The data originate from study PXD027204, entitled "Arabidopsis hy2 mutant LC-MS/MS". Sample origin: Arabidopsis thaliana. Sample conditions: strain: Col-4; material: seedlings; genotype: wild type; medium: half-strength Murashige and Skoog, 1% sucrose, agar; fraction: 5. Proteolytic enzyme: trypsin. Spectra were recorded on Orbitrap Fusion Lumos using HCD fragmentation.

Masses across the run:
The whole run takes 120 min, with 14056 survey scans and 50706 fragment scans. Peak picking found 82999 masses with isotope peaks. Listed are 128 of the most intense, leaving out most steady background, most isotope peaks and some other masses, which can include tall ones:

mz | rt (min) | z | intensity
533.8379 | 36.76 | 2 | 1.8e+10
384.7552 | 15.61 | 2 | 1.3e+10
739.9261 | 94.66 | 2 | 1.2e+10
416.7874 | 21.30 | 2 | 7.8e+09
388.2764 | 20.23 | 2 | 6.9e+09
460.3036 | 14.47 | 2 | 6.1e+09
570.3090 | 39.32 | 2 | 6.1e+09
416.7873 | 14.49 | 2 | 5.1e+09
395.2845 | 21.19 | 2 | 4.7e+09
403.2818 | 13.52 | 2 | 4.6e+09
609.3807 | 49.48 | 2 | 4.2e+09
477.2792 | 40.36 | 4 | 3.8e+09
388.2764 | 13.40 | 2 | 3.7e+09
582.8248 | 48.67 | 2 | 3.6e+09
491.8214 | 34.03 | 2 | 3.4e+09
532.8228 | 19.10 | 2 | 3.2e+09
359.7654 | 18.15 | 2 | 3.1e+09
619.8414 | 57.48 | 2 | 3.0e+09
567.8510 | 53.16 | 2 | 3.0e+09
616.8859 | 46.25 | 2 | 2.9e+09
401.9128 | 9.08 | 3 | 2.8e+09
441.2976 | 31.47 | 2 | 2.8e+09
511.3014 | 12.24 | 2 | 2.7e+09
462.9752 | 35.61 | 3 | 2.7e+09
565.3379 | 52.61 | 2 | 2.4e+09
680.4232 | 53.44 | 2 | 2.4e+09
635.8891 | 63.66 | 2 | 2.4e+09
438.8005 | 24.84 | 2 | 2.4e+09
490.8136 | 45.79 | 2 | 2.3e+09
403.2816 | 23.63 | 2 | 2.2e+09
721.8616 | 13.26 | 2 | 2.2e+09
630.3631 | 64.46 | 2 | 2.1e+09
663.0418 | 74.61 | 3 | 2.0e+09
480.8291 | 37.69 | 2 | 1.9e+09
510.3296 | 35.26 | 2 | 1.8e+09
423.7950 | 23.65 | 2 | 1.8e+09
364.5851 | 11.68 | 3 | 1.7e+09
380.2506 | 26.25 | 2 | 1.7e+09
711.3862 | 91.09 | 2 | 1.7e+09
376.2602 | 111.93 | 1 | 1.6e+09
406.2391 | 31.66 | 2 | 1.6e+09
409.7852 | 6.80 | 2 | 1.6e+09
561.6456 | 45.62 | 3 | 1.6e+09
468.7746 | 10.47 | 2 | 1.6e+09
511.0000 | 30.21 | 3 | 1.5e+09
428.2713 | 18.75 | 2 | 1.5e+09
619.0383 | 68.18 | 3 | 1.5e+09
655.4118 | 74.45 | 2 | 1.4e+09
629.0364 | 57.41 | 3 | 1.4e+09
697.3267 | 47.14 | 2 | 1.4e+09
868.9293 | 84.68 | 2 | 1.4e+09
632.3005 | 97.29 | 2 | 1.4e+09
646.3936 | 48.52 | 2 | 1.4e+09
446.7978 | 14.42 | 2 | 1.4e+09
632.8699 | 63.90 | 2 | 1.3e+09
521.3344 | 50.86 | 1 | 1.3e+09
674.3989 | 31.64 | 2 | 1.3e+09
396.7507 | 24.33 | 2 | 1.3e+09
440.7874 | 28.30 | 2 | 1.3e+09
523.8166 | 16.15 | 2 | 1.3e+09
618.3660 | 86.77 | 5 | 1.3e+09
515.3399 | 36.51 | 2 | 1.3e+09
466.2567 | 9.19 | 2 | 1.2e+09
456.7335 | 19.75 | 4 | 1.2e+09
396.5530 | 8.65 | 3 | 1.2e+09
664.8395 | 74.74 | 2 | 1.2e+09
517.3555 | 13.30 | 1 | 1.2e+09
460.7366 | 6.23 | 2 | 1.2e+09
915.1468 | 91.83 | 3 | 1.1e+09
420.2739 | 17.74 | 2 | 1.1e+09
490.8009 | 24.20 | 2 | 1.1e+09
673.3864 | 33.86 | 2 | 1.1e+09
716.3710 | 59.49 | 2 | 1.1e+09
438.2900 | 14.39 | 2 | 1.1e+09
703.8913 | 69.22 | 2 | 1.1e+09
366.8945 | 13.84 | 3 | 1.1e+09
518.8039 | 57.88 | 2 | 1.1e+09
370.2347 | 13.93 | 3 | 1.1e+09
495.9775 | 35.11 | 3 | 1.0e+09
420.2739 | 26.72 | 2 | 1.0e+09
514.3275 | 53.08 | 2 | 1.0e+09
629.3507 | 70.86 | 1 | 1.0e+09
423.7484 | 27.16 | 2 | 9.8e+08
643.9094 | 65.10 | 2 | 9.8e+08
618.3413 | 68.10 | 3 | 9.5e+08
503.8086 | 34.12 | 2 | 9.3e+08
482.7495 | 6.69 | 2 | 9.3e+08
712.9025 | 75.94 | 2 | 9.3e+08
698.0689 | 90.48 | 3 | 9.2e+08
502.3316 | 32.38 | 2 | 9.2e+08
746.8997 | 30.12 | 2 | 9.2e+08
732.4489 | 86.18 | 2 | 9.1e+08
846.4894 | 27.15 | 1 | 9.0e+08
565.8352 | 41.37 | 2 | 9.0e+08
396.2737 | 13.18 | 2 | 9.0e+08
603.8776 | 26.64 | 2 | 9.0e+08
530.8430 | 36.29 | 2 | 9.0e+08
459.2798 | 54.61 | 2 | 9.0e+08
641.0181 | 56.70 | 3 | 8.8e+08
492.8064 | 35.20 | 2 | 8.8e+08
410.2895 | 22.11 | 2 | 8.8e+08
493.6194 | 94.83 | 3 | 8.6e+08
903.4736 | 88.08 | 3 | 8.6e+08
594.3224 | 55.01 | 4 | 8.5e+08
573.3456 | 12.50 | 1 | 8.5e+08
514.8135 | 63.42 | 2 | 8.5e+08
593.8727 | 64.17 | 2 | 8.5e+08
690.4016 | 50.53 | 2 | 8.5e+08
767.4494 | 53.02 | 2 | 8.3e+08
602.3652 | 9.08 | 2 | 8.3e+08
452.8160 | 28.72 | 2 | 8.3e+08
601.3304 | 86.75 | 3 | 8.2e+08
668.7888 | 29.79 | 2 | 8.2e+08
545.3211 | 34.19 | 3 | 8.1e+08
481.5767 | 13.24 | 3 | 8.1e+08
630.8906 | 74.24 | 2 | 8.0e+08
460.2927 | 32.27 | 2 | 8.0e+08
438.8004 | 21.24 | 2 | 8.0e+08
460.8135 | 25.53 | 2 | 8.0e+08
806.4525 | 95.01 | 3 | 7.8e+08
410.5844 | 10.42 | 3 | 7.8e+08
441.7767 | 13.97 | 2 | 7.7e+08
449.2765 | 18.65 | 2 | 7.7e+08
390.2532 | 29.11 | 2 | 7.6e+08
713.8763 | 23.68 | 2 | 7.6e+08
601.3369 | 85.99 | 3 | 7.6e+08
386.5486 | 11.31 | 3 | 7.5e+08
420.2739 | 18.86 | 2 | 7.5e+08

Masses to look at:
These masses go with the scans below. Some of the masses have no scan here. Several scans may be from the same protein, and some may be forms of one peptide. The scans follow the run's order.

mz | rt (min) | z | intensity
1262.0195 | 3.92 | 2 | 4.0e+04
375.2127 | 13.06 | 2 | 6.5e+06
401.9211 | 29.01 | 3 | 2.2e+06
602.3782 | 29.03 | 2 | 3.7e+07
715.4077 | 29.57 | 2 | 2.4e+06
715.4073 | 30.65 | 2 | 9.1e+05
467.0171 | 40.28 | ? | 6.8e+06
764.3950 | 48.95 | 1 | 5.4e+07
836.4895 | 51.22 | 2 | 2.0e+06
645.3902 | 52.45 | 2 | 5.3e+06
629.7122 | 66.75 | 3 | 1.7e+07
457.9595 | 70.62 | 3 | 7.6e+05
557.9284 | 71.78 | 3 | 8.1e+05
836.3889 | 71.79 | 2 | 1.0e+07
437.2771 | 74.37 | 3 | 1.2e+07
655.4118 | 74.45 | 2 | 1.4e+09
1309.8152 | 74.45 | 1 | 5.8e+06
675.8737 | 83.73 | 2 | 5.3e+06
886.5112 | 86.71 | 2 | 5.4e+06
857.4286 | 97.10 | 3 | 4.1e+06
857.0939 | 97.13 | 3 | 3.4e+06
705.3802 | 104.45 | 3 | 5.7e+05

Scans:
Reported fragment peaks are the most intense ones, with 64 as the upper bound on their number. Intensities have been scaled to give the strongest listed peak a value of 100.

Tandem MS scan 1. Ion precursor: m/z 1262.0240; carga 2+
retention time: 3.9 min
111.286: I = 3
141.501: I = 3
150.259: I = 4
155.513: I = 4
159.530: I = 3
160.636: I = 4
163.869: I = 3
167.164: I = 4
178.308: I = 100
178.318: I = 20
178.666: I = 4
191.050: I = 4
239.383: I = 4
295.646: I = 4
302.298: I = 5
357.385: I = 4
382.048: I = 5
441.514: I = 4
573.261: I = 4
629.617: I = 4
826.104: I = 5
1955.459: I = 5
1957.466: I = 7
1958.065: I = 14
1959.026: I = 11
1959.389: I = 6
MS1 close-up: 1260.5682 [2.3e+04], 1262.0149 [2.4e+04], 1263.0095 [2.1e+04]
Matched peaks: nothing assigned
Rank 1: no confident match

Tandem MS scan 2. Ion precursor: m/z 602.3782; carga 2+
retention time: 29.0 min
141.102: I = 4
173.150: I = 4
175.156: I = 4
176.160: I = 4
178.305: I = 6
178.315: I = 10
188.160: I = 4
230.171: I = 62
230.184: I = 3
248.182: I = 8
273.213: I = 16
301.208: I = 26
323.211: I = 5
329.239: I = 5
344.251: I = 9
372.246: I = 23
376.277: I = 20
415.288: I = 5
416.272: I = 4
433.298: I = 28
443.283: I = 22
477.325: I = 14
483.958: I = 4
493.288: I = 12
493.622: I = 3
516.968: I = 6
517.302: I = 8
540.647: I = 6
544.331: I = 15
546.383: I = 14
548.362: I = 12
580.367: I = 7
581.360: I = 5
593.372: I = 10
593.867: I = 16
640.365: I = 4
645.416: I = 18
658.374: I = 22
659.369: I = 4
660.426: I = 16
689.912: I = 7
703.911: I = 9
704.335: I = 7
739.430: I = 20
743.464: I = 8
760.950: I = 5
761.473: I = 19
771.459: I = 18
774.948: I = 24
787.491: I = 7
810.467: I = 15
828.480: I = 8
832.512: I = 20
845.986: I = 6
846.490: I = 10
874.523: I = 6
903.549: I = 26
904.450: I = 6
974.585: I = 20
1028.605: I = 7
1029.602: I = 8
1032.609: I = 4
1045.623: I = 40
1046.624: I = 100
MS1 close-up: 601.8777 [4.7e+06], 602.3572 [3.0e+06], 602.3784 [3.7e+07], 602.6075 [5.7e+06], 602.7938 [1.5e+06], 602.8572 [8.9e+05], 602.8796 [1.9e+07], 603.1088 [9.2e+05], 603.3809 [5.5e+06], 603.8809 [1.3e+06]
Matched peaks:
mz,ion
230.171,tag ion
273.213,a1
301.208,b1
344.251,a2
372.246,b2
376.277,y1
415.288,a3
416.272,y2-NH3
433.298,y2
443.283,b3
544.331,b4
546.383,y3
593.372,precursor-H2O 2+
593.867,precursor-NH3 2+
640.365,b5-H2O
658.374,b5
660.426,y4
743.464,y5-H2O
761.473,y5
771.459,b6
810.467,b7-H2O
828.480,b7
832.512,y6
903.549,y7
Rank 1: (tmt)-AAATNLGK(tmt)
Chance of being right: 0.99
Protein: Serine/threonine-protein phosphatase 2A 65 kDa regulatory subunit A beta isoform (PP2AA2, Q38950) (or a close relative)

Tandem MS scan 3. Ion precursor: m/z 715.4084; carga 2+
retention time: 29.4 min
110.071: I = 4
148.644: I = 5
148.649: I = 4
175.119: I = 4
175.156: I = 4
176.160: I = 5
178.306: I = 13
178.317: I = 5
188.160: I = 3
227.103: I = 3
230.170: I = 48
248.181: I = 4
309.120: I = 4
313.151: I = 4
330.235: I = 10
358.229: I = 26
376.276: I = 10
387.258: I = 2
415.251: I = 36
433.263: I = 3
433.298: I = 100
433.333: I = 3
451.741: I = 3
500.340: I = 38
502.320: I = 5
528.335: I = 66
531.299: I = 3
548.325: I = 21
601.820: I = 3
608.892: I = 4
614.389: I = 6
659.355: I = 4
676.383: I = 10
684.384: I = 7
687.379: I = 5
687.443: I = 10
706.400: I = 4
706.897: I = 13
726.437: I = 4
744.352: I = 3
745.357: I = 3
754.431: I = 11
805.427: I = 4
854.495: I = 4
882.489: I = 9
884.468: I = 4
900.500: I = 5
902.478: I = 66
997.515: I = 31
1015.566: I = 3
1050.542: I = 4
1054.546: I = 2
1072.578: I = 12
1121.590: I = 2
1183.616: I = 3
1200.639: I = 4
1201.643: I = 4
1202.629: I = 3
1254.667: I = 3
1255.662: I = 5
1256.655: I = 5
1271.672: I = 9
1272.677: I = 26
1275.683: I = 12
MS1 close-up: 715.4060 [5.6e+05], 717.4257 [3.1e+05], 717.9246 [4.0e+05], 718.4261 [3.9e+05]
Matched peaks:
mz,ion
227.103,internal PE
230.170,tag ion
330.235,a1
358.229,b1
376.276,y1
387.258,a2
415.251,b2
433.298,y2
451.741,y6 2+
500.340,a3
528.335,b3
531.299,y3-NH3
548.325,y3
659.355,y4-NH3
676.383,y4
706.400,precursor-H2O 2+
706.897,precursor-NH3 2+
726.437,a5
754.431,b5
805.427,y5
854.495,a6
882.489,b6
884.468,y6-H2O
902.478,y6
997.515,b7
1015.566,y7
1054.546,b8
1072.578,y8
Rank 1: (tmt)-QGLPEQN(deam)GK(tmt)
Chance of being right: 0.99
Protein: Photosystem I reaction center subunit V, chloroplastic (PSAG, Q9S7N7)

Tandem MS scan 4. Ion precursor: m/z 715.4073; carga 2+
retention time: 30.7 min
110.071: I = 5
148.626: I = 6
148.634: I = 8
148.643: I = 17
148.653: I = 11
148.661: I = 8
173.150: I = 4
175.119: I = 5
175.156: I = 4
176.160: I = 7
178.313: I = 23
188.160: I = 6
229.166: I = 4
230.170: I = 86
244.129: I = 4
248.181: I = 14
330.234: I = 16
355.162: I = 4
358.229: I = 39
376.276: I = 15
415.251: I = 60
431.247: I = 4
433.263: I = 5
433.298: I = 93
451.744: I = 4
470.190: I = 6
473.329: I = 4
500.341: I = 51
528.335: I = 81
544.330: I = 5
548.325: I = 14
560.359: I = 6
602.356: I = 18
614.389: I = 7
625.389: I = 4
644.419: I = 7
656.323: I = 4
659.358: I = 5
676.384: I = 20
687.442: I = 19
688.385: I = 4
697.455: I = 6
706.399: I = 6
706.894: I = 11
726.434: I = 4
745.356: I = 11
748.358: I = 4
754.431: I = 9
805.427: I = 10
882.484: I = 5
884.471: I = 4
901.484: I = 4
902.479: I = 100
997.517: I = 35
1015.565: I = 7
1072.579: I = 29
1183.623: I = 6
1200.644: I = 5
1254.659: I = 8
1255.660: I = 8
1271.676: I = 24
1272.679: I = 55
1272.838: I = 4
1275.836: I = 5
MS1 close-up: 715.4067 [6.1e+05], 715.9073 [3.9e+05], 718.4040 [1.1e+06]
The same precursor as scan 3. Recurring here: scan 3's y2, y3, y4, y5, y6, y6 2+, y7 and y8.
Matched peaks:
mz,ion
230.170,tag ion
330.234,a1
355.162,internal PEQ
358.229,b1
376.276,y1
415.251,b2
433.298,y2
451.744,y6 2+
470.190,internal PEQN(deam)
500.341,a3
528.335,b3
548.325,y3
625.389,b4
659.358,y4-NH3
676.384,y4
706.399,precursor-H2O 2+
706.894,precursor-NH3 2+
726.434,a5
754.431,b5
805.427,y5
882.484,b6
884.471,y6-H2O
902.479,y6
997.517,b7
1015.565,y7
1072.579,y8
Rank 1: (tmt)-QGLPEQN(deam)GK(tmt)
Chance of being right: 0.99
Protein: Photosystem I reaction center subunit V, chloroplastic (PSAG, Q9S7N7)

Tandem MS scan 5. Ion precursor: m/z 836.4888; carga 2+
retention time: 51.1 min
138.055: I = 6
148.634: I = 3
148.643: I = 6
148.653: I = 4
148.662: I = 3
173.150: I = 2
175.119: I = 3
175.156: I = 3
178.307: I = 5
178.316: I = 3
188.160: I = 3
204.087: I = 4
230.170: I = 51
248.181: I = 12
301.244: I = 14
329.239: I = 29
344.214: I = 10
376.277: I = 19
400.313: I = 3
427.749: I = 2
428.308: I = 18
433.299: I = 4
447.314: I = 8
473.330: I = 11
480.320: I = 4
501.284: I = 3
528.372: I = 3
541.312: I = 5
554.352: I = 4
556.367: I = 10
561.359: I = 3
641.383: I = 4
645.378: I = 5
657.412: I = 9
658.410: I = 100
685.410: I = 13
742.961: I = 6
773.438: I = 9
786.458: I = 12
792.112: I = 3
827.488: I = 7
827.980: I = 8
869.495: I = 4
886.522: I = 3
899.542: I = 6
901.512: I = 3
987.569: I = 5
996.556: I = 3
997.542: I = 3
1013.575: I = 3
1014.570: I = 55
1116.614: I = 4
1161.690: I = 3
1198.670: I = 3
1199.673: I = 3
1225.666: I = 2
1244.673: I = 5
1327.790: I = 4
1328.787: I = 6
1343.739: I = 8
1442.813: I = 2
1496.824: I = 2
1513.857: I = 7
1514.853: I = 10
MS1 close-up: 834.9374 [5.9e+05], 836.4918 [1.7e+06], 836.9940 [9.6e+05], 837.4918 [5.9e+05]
Matched peaks:
mz,ion
230.170,tag ion
301.244,a1
329.239,b1
376.277,y1
400.313,a2
428.308,b2
447.314,y2
528.372,a3
556.367,b3
561.359,y3
641.383,y4-NH3
657.412,a4
658.410,y4
685.410,b4
773.438,y5
786.458,b5
827.488,precursor-H2O 2+
827.980,precursor-NH3 2+
869.495,y6-NH3
886.522,y6
899.542,b6
987.569,y7
996.556,b7-H2O
997.542,b7-NH3
1014.570,b7
1116.614,y8
1225.666,b9
1244.673,y9
1343.739,y10
Rank 1: (tmt)-VVQETIDPNAK(tmt)
Chance of being right: 0.99
Protein: UDP-glucuronic acid decarboxylase 4 (UXS4, Q8S8T4)

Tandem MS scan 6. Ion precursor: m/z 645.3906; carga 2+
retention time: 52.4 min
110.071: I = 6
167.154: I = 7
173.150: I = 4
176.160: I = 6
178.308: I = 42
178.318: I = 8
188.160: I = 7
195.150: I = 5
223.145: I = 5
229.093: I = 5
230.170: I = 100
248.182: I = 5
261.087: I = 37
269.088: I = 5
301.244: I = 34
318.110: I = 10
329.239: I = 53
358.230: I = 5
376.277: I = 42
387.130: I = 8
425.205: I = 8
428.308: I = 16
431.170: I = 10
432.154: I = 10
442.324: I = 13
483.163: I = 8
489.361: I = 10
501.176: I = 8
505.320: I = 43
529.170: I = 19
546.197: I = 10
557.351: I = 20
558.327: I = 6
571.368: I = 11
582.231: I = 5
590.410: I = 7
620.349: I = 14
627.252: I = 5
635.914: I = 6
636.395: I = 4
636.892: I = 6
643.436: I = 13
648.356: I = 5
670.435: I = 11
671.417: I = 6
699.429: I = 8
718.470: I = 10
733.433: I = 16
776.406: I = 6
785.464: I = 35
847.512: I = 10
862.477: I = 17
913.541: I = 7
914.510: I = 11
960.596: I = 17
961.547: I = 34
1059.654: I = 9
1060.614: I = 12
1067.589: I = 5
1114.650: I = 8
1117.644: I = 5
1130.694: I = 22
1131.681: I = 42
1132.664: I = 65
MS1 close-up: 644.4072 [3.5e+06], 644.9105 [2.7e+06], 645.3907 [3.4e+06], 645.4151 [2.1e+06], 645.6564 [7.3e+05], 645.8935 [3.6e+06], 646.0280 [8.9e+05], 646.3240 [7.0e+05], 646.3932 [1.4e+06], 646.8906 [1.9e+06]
Matched peaks:
mz,ion
230.170,tag ion
301.244,a1
329.239,b1
376.277,y1
428.308,b2
505.320,y2
557.351,b3
620.349,y3
670.435,b4
733.433,y4
785.464,b5
862.477,y5
914.510,b6
961.547,y6
Rank 1: (tmt)-VVELDEK(tmt)
Chance of being right: 0.99
Protein: Sialyltransferase-like protein 2 (SIA2, Q8RY00)
Another precursor seems to contribute: (tmt)-VIEQTLK(tmt), charge 2, m/z 644.92; its peaks: b2 442.324, y2 489.361, b3 571.368, y3 590.410, b4 699.429, y4 718.470, y5 847.512, y6 960.596

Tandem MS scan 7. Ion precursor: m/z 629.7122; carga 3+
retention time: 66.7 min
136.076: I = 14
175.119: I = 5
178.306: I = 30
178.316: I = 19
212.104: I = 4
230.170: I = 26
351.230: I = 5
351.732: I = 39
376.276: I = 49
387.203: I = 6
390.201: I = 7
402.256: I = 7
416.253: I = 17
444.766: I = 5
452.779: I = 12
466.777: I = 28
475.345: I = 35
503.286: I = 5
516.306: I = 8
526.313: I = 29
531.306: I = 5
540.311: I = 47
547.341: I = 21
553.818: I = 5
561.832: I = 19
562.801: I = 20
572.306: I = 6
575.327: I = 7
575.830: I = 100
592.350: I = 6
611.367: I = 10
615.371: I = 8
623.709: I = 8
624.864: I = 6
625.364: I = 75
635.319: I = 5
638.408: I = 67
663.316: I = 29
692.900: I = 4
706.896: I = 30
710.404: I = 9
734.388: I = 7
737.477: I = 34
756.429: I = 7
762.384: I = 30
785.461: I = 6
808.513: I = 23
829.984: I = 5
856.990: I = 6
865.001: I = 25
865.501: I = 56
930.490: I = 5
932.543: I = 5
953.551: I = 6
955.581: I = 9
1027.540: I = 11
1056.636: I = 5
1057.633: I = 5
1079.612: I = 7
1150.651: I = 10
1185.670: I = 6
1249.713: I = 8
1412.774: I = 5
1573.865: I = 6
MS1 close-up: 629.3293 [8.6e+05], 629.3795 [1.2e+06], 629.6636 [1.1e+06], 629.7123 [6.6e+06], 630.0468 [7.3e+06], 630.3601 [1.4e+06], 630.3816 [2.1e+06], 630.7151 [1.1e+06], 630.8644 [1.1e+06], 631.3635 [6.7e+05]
Matched peaks:
mz,ion
136.076,immonium Y
230.170,tag ion
351.732,b2 2+
376.276,y1
416.253,b3 2+
466.777,b4 2+
475.345,y2
531.306,b5-H2O 2+
540.311,b5 2+
575.830,b6 2+
623.709,precursor-H2O 3+
625.364,b7 2+
638.408,y3
706.896,b8 2+
737.477,y4
756.429,b9 2+
808.513,y5
932.543,b4
955.581,y6
1056.636,y7
1057.633,y7 isotope
1079.612,b5
1150.651,b6
1185.670,y8
1249.713,b7
1412.774,b8
Rank 1: (tmt)-K(tmt)DETFAVYVK(tmt)
Chance of being right: 0.99
Protein: Histone deacetylase HDT4 (HDT4, Q9M4T3)
Another precursor seems to contribute: (tmt)-C(cam)LC(cam)VPPGYYGNK(tmt), charge 3, m/z 629.33; its peaks: b2 503.286, y3 547.341, b3 663.316, y4 710.404, b4 762.384, y6 930.490, y7 1027.540

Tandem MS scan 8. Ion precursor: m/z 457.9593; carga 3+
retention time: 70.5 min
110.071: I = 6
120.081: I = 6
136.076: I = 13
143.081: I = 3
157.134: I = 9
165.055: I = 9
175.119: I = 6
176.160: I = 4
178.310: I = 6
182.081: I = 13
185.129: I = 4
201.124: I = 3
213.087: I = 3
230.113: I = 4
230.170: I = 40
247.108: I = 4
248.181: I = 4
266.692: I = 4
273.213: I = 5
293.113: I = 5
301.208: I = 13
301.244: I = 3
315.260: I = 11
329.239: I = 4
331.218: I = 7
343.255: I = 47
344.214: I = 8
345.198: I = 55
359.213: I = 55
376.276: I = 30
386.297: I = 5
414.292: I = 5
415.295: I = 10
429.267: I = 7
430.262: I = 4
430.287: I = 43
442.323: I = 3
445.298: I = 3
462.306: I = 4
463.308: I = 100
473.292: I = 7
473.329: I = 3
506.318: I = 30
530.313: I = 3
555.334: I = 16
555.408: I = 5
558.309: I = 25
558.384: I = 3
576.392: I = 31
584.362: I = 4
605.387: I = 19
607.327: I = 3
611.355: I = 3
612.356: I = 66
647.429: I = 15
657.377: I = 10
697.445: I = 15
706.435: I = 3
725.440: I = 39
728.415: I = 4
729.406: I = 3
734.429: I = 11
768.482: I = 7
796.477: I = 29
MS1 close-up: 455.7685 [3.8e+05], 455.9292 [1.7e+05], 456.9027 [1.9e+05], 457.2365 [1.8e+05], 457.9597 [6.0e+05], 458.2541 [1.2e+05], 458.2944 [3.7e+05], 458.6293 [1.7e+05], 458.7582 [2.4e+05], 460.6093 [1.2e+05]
Matched peaks: nothing assigned
Rank 1: no confident match

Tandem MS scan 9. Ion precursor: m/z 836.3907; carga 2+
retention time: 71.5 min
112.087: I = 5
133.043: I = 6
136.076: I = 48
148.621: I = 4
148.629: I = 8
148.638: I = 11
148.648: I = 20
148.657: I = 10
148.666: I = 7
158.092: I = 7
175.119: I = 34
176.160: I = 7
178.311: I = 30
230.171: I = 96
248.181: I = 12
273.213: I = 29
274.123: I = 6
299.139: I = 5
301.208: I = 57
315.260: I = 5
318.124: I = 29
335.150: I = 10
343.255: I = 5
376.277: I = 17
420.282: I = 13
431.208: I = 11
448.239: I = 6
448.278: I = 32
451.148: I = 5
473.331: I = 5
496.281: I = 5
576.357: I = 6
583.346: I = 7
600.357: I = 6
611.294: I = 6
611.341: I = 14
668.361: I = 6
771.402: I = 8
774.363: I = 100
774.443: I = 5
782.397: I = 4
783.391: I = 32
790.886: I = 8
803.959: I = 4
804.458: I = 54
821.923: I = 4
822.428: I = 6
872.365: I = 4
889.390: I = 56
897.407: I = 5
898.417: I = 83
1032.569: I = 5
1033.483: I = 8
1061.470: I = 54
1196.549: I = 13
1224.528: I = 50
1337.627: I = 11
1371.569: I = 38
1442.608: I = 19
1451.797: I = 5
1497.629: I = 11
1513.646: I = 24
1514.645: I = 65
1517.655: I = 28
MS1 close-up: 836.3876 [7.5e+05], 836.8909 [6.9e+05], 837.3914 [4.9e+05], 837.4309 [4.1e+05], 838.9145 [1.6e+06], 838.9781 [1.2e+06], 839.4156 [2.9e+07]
Matched peaks:
mz,ion
112.087,immonium R-NH3
133.043,immonium C(cam)
136.076,immonium Y
158.092,y1-NH3
175.119,y1
230.171,tag ion
273.213,a1
274.123,internal IC(cam)
301.208,b1
318.124,y2-NH3
335.150,y2
420.282,a2
431.208,y3-NH3
448.239,y3
448.278,b2
451.148,internal YGDD
583.346,a3
611.294,y4
611.341,b3
668.361,b4
774.363,y5
783.391,b5
872.365,y6-NH3
889.390,y6
898.417,b6
1033.483,a7
1061.470,b7
1337.627,b9
1371.569,y10
Rank 1: (tmt)-AFYGDDYYIC(cam)R
Chance of being right: 0.99
Protein: soluble epoxide hydrolase (AT9943_LOCUS7772, A0A7G2EFD3)

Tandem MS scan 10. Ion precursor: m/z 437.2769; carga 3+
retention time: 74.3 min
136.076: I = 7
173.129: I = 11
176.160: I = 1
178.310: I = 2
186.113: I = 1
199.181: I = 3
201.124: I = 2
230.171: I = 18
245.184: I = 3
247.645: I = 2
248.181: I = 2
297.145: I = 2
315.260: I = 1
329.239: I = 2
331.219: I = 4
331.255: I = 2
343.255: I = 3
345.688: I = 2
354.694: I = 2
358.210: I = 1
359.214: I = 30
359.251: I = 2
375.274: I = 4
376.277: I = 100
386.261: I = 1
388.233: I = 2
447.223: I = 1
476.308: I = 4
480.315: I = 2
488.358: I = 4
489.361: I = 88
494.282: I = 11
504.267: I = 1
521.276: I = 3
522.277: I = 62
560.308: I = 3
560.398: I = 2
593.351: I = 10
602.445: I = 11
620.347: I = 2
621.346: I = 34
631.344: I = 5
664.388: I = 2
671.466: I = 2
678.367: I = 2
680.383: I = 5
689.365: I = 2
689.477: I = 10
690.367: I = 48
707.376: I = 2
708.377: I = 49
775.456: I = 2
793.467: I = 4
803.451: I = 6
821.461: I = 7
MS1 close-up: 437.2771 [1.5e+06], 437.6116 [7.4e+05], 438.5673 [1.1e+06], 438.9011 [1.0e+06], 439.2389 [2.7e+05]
Matched peaks:
mz,ion
136.076,immonium Y
173.129,internal SL-CO
201.124,internal SL
230.171,tag ion
245.184,y2 2+
331.219,a1
359.214,b1
359.251,y1-NH3
376.277,y1
386.261,y5-NH3 2+
476.308,y6 2+
489.361,y2
494.282,a2
504.267,b2-H2O
522.277,b2
593.351,a3
602.445,y3
621.346,b3
671.466,y4-H2O
680.383,a4
689.477,y4
690.367,b4-H2O
708.377,b4
793.467,a5
803.451,b5-H2O
821.461,b5
Rank 1: (tmt)-EYVSLLK(tmt)
Chance of being right: 0.99
Protein: Photosystem I reaction center subunit V, chloroplastic (PSAG, Q9S7N7)

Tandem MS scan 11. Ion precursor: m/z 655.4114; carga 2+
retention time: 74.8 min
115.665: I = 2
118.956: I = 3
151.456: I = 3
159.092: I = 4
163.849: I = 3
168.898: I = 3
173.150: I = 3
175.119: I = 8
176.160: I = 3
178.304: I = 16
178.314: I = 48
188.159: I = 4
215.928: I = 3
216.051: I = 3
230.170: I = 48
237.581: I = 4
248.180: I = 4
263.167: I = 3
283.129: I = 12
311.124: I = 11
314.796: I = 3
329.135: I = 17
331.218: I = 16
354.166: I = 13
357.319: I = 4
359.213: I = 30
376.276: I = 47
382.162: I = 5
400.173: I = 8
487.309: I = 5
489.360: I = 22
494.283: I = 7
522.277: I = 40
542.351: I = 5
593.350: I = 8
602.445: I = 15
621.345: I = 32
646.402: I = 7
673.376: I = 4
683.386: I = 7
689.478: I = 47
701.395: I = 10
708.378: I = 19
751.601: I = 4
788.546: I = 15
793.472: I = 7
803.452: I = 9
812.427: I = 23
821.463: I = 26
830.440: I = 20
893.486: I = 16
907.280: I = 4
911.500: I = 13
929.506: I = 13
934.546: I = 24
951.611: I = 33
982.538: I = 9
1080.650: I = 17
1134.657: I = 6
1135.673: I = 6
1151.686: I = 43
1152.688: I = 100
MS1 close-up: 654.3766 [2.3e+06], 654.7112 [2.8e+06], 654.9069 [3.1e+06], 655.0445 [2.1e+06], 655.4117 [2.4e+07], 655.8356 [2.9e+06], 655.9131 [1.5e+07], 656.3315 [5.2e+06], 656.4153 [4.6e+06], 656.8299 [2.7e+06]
Same neutral mass as scan 10, in a different charge state and at about the same time. Recurring here: that scan's b2, b3, b4, b5, y1, y2, y3 and y4.
Matched peaks:
mz,ion
230.170,tag ion
331.218,a1
359.213,b1
376.276,y1
489.360,y2
494.283,a2
522.277,b2
593.350,a3
602.445,y3
621.345,b3
646.402,precursor-H2O 2+
689.478,y4
708.378,b4
788.546,y5
793.472,a5
803.452,b5-H2O
821.463,b5
934.546,b6
951.611,y6
Rank 1: (tmt)-EYVSLLK(tmt)
Chance of being right: 0.99
Protein: Photosystem I reaction center subunit V, chloroplastic (PSAG, Q9S7N7)

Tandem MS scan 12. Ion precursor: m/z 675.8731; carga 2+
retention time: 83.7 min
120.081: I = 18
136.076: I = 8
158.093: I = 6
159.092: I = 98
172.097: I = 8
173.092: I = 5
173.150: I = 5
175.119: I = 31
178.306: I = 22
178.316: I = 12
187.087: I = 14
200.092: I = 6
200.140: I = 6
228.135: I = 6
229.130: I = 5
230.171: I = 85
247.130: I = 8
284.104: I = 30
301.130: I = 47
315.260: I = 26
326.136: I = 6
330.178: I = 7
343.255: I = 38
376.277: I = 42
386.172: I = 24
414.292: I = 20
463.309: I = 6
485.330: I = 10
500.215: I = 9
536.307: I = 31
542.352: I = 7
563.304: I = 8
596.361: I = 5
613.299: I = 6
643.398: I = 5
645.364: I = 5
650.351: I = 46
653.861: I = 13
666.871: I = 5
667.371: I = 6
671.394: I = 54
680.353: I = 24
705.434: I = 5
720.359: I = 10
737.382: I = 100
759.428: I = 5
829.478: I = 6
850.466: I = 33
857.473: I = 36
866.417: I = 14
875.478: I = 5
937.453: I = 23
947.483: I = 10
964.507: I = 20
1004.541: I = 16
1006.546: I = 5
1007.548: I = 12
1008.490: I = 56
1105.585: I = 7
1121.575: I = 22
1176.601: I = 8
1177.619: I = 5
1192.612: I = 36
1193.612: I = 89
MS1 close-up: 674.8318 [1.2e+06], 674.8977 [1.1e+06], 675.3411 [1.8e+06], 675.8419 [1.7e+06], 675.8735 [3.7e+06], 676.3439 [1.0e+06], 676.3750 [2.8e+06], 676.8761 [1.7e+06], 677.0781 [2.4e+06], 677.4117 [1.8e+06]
Matched peaks:
mz,ion
120.081,immonium F
158.093,y1-NH3
159.092,immonium W
175.119,y1
229.130,y2-NH3
230.171,tag ion
315.260,a1
330.178,y3-NH3
343.255,b1
414.292,b2
485.330,b3
542.352,b4
643.398,a5
666.871,precursor-H2O 2+
667.371,precursor-H2O 2+ isotope
671.394,b5
680.353,y5
829.478,a6
857.473,b6
866.417,y7
937.453,y8
1004.541,b7
1008.490,y9
1105.585,b8
Rank 1: (tmt)-LAAGEWFTAR
Chance of being right: 0.99
Protein: Serine/threonine-protein phosphatase 2A 65 kDa regulatory subunit A beta isoform (PP2AA2, Q38950)

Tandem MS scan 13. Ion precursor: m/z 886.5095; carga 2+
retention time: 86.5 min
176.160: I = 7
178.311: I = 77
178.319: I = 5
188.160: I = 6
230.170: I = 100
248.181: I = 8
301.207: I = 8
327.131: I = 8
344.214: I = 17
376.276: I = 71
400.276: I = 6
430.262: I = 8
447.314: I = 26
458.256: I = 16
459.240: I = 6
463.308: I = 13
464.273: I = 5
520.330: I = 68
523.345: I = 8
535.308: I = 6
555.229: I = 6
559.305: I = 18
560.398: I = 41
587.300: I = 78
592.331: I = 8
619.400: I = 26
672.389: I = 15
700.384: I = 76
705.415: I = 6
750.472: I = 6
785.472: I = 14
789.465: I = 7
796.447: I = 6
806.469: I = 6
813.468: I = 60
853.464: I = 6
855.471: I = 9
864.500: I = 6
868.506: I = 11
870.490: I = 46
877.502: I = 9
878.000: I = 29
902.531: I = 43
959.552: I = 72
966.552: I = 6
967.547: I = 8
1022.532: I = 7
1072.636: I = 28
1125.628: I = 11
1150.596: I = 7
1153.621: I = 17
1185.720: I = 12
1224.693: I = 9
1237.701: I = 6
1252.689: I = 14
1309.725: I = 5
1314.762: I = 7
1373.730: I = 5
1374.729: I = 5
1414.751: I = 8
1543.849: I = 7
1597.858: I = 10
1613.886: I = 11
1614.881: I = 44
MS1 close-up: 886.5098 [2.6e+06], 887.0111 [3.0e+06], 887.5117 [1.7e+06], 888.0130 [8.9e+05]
Matched peaks:
mz,ion
230.170,tag ion
344.214,b1
376.276,y1
430.262,a2
458.256,b2
463.308,y2
520.330,y3
559.305,a3
587.300,b3
619.400,y4
672.389,a4
700.384,b4
785.472,a5
796.447,b5-NH3
813.468,b5
853.464,b6-NH3
870.490,b6
877.502,precursor-H2O 2+
878.000,precursor-NH3 2+
902.531,y6
959.552,y7
967.547,b7
1072.636,y8
1125.628,a8
1153.621,b8
1185.720,y9
1224.693,a9
1252.689,b9
1314.762,y10
Rank 1: (tmt)-NNELLGPWVGSK(tmt)
Chance of being right: 0.99
Protein: soluble epoxide hydrolase (AT9943_LOCUS7772, A0A7G2EFD3)

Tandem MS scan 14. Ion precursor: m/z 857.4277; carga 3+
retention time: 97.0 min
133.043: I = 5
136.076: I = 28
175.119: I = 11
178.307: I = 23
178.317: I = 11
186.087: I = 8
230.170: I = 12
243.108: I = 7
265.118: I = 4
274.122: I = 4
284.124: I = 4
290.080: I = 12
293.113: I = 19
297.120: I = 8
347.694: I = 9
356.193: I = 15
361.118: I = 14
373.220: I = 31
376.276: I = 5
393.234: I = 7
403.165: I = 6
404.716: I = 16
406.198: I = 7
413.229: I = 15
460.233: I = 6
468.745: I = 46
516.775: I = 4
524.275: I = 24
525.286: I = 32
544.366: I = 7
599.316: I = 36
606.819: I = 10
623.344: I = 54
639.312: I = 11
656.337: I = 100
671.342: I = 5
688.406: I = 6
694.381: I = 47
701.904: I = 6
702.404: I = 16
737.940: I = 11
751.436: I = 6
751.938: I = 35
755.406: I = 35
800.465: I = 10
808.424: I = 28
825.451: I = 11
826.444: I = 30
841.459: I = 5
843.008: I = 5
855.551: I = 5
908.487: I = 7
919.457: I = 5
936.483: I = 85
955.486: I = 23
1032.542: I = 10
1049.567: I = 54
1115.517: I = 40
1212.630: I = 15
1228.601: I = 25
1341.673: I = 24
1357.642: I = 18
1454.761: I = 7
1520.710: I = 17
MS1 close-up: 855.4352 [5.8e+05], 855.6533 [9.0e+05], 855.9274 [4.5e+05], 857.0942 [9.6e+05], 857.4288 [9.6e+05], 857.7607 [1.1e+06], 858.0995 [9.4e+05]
Matched peaks:
mz,ion
133.043,immonium C(cam)
136.076,immonium Y
175.119,y1
186.087,internal AN
230.170,tag ion
243.108,internal NQ
265.118,internal YE-CO
274.122,internal LC(cam)
284.124,internal GPE
290.080,internal C(cam)E
293.113,internal YE
356.193,y3-NH3
361.118,internal C(cam)EA
373.220,y3
393.234,b1
403.165,internal ELC(cam)
404.716,y8-H2O 2+
406.198,internal LYE
524.275,b2
599.316,y5
623.344,b3
639.312,y6-NH3
656.337,y6
694.381,b4
755.406,y7
808.424,b5
826.444,y8
908.487,a6
919.457,b6-NH3
936.483,b6
955.486,y9
1032.542,b7-NH3
1049.567,b7
1115.517,y10
1212.630,b8
1228.601,y11
1341.673,b9
1357.642,y12
1454.761,b10
1520.710,y13
Rank 1: (tmt)-YMVANQLYELC(cam)EAVGPEPTR isolated at M+1
Chance of being right: 0.99
Protein: Serine/threonine-protein phosphatase 2A 65 kDa regulatory subunit A beta isoform (PP2AA2, Q38950) (or a close relative)

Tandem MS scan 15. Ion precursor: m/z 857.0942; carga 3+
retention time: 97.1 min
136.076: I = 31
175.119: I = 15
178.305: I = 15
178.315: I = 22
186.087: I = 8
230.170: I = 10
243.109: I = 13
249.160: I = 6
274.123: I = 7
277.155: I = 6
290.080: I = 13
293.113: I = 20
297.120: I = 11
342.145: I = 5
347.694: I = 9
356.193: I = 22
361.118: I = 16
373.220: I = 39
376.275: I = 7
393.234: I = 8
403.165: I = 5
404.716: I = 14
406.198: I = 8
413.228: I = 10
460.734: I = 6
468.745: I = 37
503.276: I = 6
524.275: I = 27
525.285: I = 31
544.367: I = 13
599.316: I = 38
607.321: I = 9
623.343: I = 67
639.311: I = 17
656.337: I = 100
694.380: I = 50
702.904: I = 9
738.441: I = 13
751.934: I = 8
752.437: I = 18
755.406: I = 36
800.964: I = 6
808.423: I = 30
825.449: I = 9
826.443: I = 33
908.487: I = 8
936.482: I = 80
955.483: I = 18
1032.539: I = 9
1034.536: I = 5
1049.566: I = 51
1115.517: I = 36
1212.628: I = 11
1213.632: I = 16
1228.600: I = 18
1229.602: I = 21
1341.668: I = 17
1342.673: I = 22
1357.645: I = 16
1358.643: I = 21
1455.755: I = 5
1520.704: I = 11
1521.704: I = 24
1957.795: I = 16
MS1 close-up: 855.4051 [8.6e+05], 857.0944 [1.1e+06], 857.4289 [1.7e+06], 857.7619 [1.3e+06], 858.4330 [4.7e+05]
Matched peaks:
mz,ion
136.076,immonium Y
175.119,y1
186.087,internal AN
230.170,tag ion
243.109,internal NQ
249.160,internal LY-CO
274.123,internal LC(cam)
277.155,internal LY
290.080,internal C(cam)E
293.113,internal YE
356.193,y3-NH3
361.118,internal C(cam)EA
373.220,y3
393.234,b1
403.165,internal ELC(cam)
404.716,y8-H2O 2+
406.198,internal LYE
524.275,b2
599.316,y5
623.343,b3
639.311,y6-NH3
656.337,y6
694.380,b4
755.406,y7
808.423,b5
826.443,y8
908.487,a6
936.482,b6
955.483,y9
1032.539,b7-NH3
1049.566,b7
1115.517,y10
1212.628,b8
1228.600,y11
1229.602,y11 isotope
1341.668,b9
1342.673,b9 isotope
1357.645,y12
1358.643,y12 isotope
1520.704,y13
Rank 1: (tmt)-YMVANQLYELC(cam)EAVGPEPTR
Chance of being right: 0.99
Protein: Serine/threonine-protein phosphatase 2A 65 kDa regulatory subunit A beta isoform (PP2AA2, Q38950) (or a close relative)

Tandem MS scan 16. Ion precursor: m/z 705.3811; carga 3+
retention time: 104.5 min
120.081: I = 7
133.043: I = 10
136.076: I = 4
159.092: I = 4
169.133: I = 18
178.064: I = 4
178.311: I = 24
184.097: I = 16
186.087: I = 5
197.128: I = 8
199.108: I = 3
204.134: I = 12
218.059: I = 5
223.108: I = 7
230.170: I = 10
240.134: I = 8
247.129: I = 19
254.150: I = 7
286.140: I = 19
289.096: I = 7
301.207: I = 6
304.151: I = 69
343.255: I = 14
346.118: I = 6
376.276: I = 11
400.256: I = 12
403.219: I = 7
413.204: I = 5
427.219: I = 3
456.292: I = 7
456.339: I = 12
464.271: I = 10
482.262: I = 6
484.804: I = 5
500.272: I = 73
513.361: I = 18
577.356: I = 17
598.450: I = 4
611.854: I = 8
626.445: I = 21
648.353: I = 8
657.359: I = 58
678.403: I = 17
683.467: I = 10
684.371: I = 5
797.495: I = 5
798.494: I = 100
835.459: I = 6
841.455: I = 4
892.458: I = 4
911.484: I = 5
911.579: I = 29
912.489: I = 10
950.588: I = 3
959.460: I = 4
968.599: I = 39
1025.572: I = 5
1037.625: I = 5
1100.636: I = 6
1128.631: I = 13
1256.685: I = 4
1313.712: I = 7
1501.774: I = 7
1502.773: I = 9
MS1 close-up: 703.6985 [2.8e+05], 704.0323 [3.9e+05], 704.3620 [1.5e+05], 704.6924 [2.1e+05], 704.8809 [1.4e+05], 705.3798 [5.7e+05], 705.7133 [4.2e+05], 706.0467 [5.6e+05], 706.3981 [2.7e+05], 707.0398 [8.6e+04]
Matched peaks: nothing assigned
Rank 1: unidentified

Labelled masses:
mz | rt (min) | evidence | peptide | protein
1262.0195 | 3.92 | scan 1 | unassigned | -
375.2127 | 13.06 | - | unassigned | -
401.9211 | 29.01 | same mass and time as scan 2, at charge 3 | (tmt)-AAATNLGK(tmt) | PP2AA2 (or a close relative)
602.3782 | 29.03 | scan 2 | (tmt)-AAATNLGK(tmt) | PP2AA2 (or a close relative)
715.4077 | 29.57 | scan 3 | (tmt)-QGLPEQN(deam)GK(tmt) | PSAG
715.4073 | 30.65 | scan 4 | (tmt)-QGLPEQN(deam)GK(tmt) | PSAG
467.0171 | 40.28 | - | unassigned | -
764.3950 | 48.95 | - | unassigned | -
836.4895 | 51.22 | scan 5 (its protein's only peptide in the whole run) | (tmt)-VVQETIDPNAK(tmt) | UXS4 (rests on one peptide)
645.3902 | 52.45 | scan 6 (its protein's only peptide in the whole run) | (tmt)-VVELDEK(tmt) | SIA2 (rests on one peptide)
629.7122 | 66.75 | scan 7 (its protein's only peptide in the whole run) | (tmt)-K(tmt)DETFAVYVK(tmt) | HDT4 (rests on one peptide)
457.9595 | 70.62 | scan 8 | unassigned | -
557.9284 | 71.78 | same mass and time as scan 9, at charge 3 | (tmt)-AFYGDDYYIC(cam)R | soluble epoxide hydrolase (A0A7G2EFD3)
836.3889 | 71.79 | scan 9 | (tmt)-AFYGDDYYIC(cam)R | soluble epoxide hydrolase (A0A7G2EFD3)
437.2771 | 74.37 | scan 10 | (tmt)-EYVSLLK(tmt) | PSAG
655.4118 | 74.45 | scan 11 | (tmt)-EYVSLLK(tmt) | PSAG
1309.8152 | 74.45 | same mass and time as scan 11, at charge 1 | (tmt)-EYVSLLK(tmt) | PSAG
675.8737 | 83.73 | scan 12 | (tmt)-LAAGEWFTAR | PP2AA2
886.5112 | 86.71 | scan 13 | (tmt)-NNELLGPWVGSK(tmt) | soluble epoxide hydrolase (A0A7G2EFD3)
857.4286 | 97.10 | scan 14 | (tmt)-YMVANQLYELC(cam)EAVGPEPTR isolated at M+1 | PP2AA2 (or a close relative)
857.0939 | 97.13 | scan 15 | (tmt)-YMVANQLYELC(cam)EAVGPEPTR | PP2AA2 (or a close relative)
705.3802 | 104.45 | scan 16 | unassigned | -

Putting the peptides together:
- Scans 2, 12, 14 and 15: 3 peptides of Serine/threonine-protein phosphatase 2A 65 kDa regulatory subunit A beta isoform (PP2AA2, Q38950). These scans cover residues 133-142, 182-189 and 259-278 of its 587 residues. 2 of the peptides could also come from a close relative.
- Scans 3, 4, 10 and 11: 2 peptides of Photosystem I reaction center subunit V, chloroplastic (PSAG, Q9S7N7). These scans cover residues 94-102 and 114-120 of its 160 residues.
- Scans 9 and 13: 2 peptides of soluble epoxide hydrolase (AT9943_LOCUS7772, A0A7G2EFD3). These scans cover residues 147-157 and 241-252 of its 321 residues.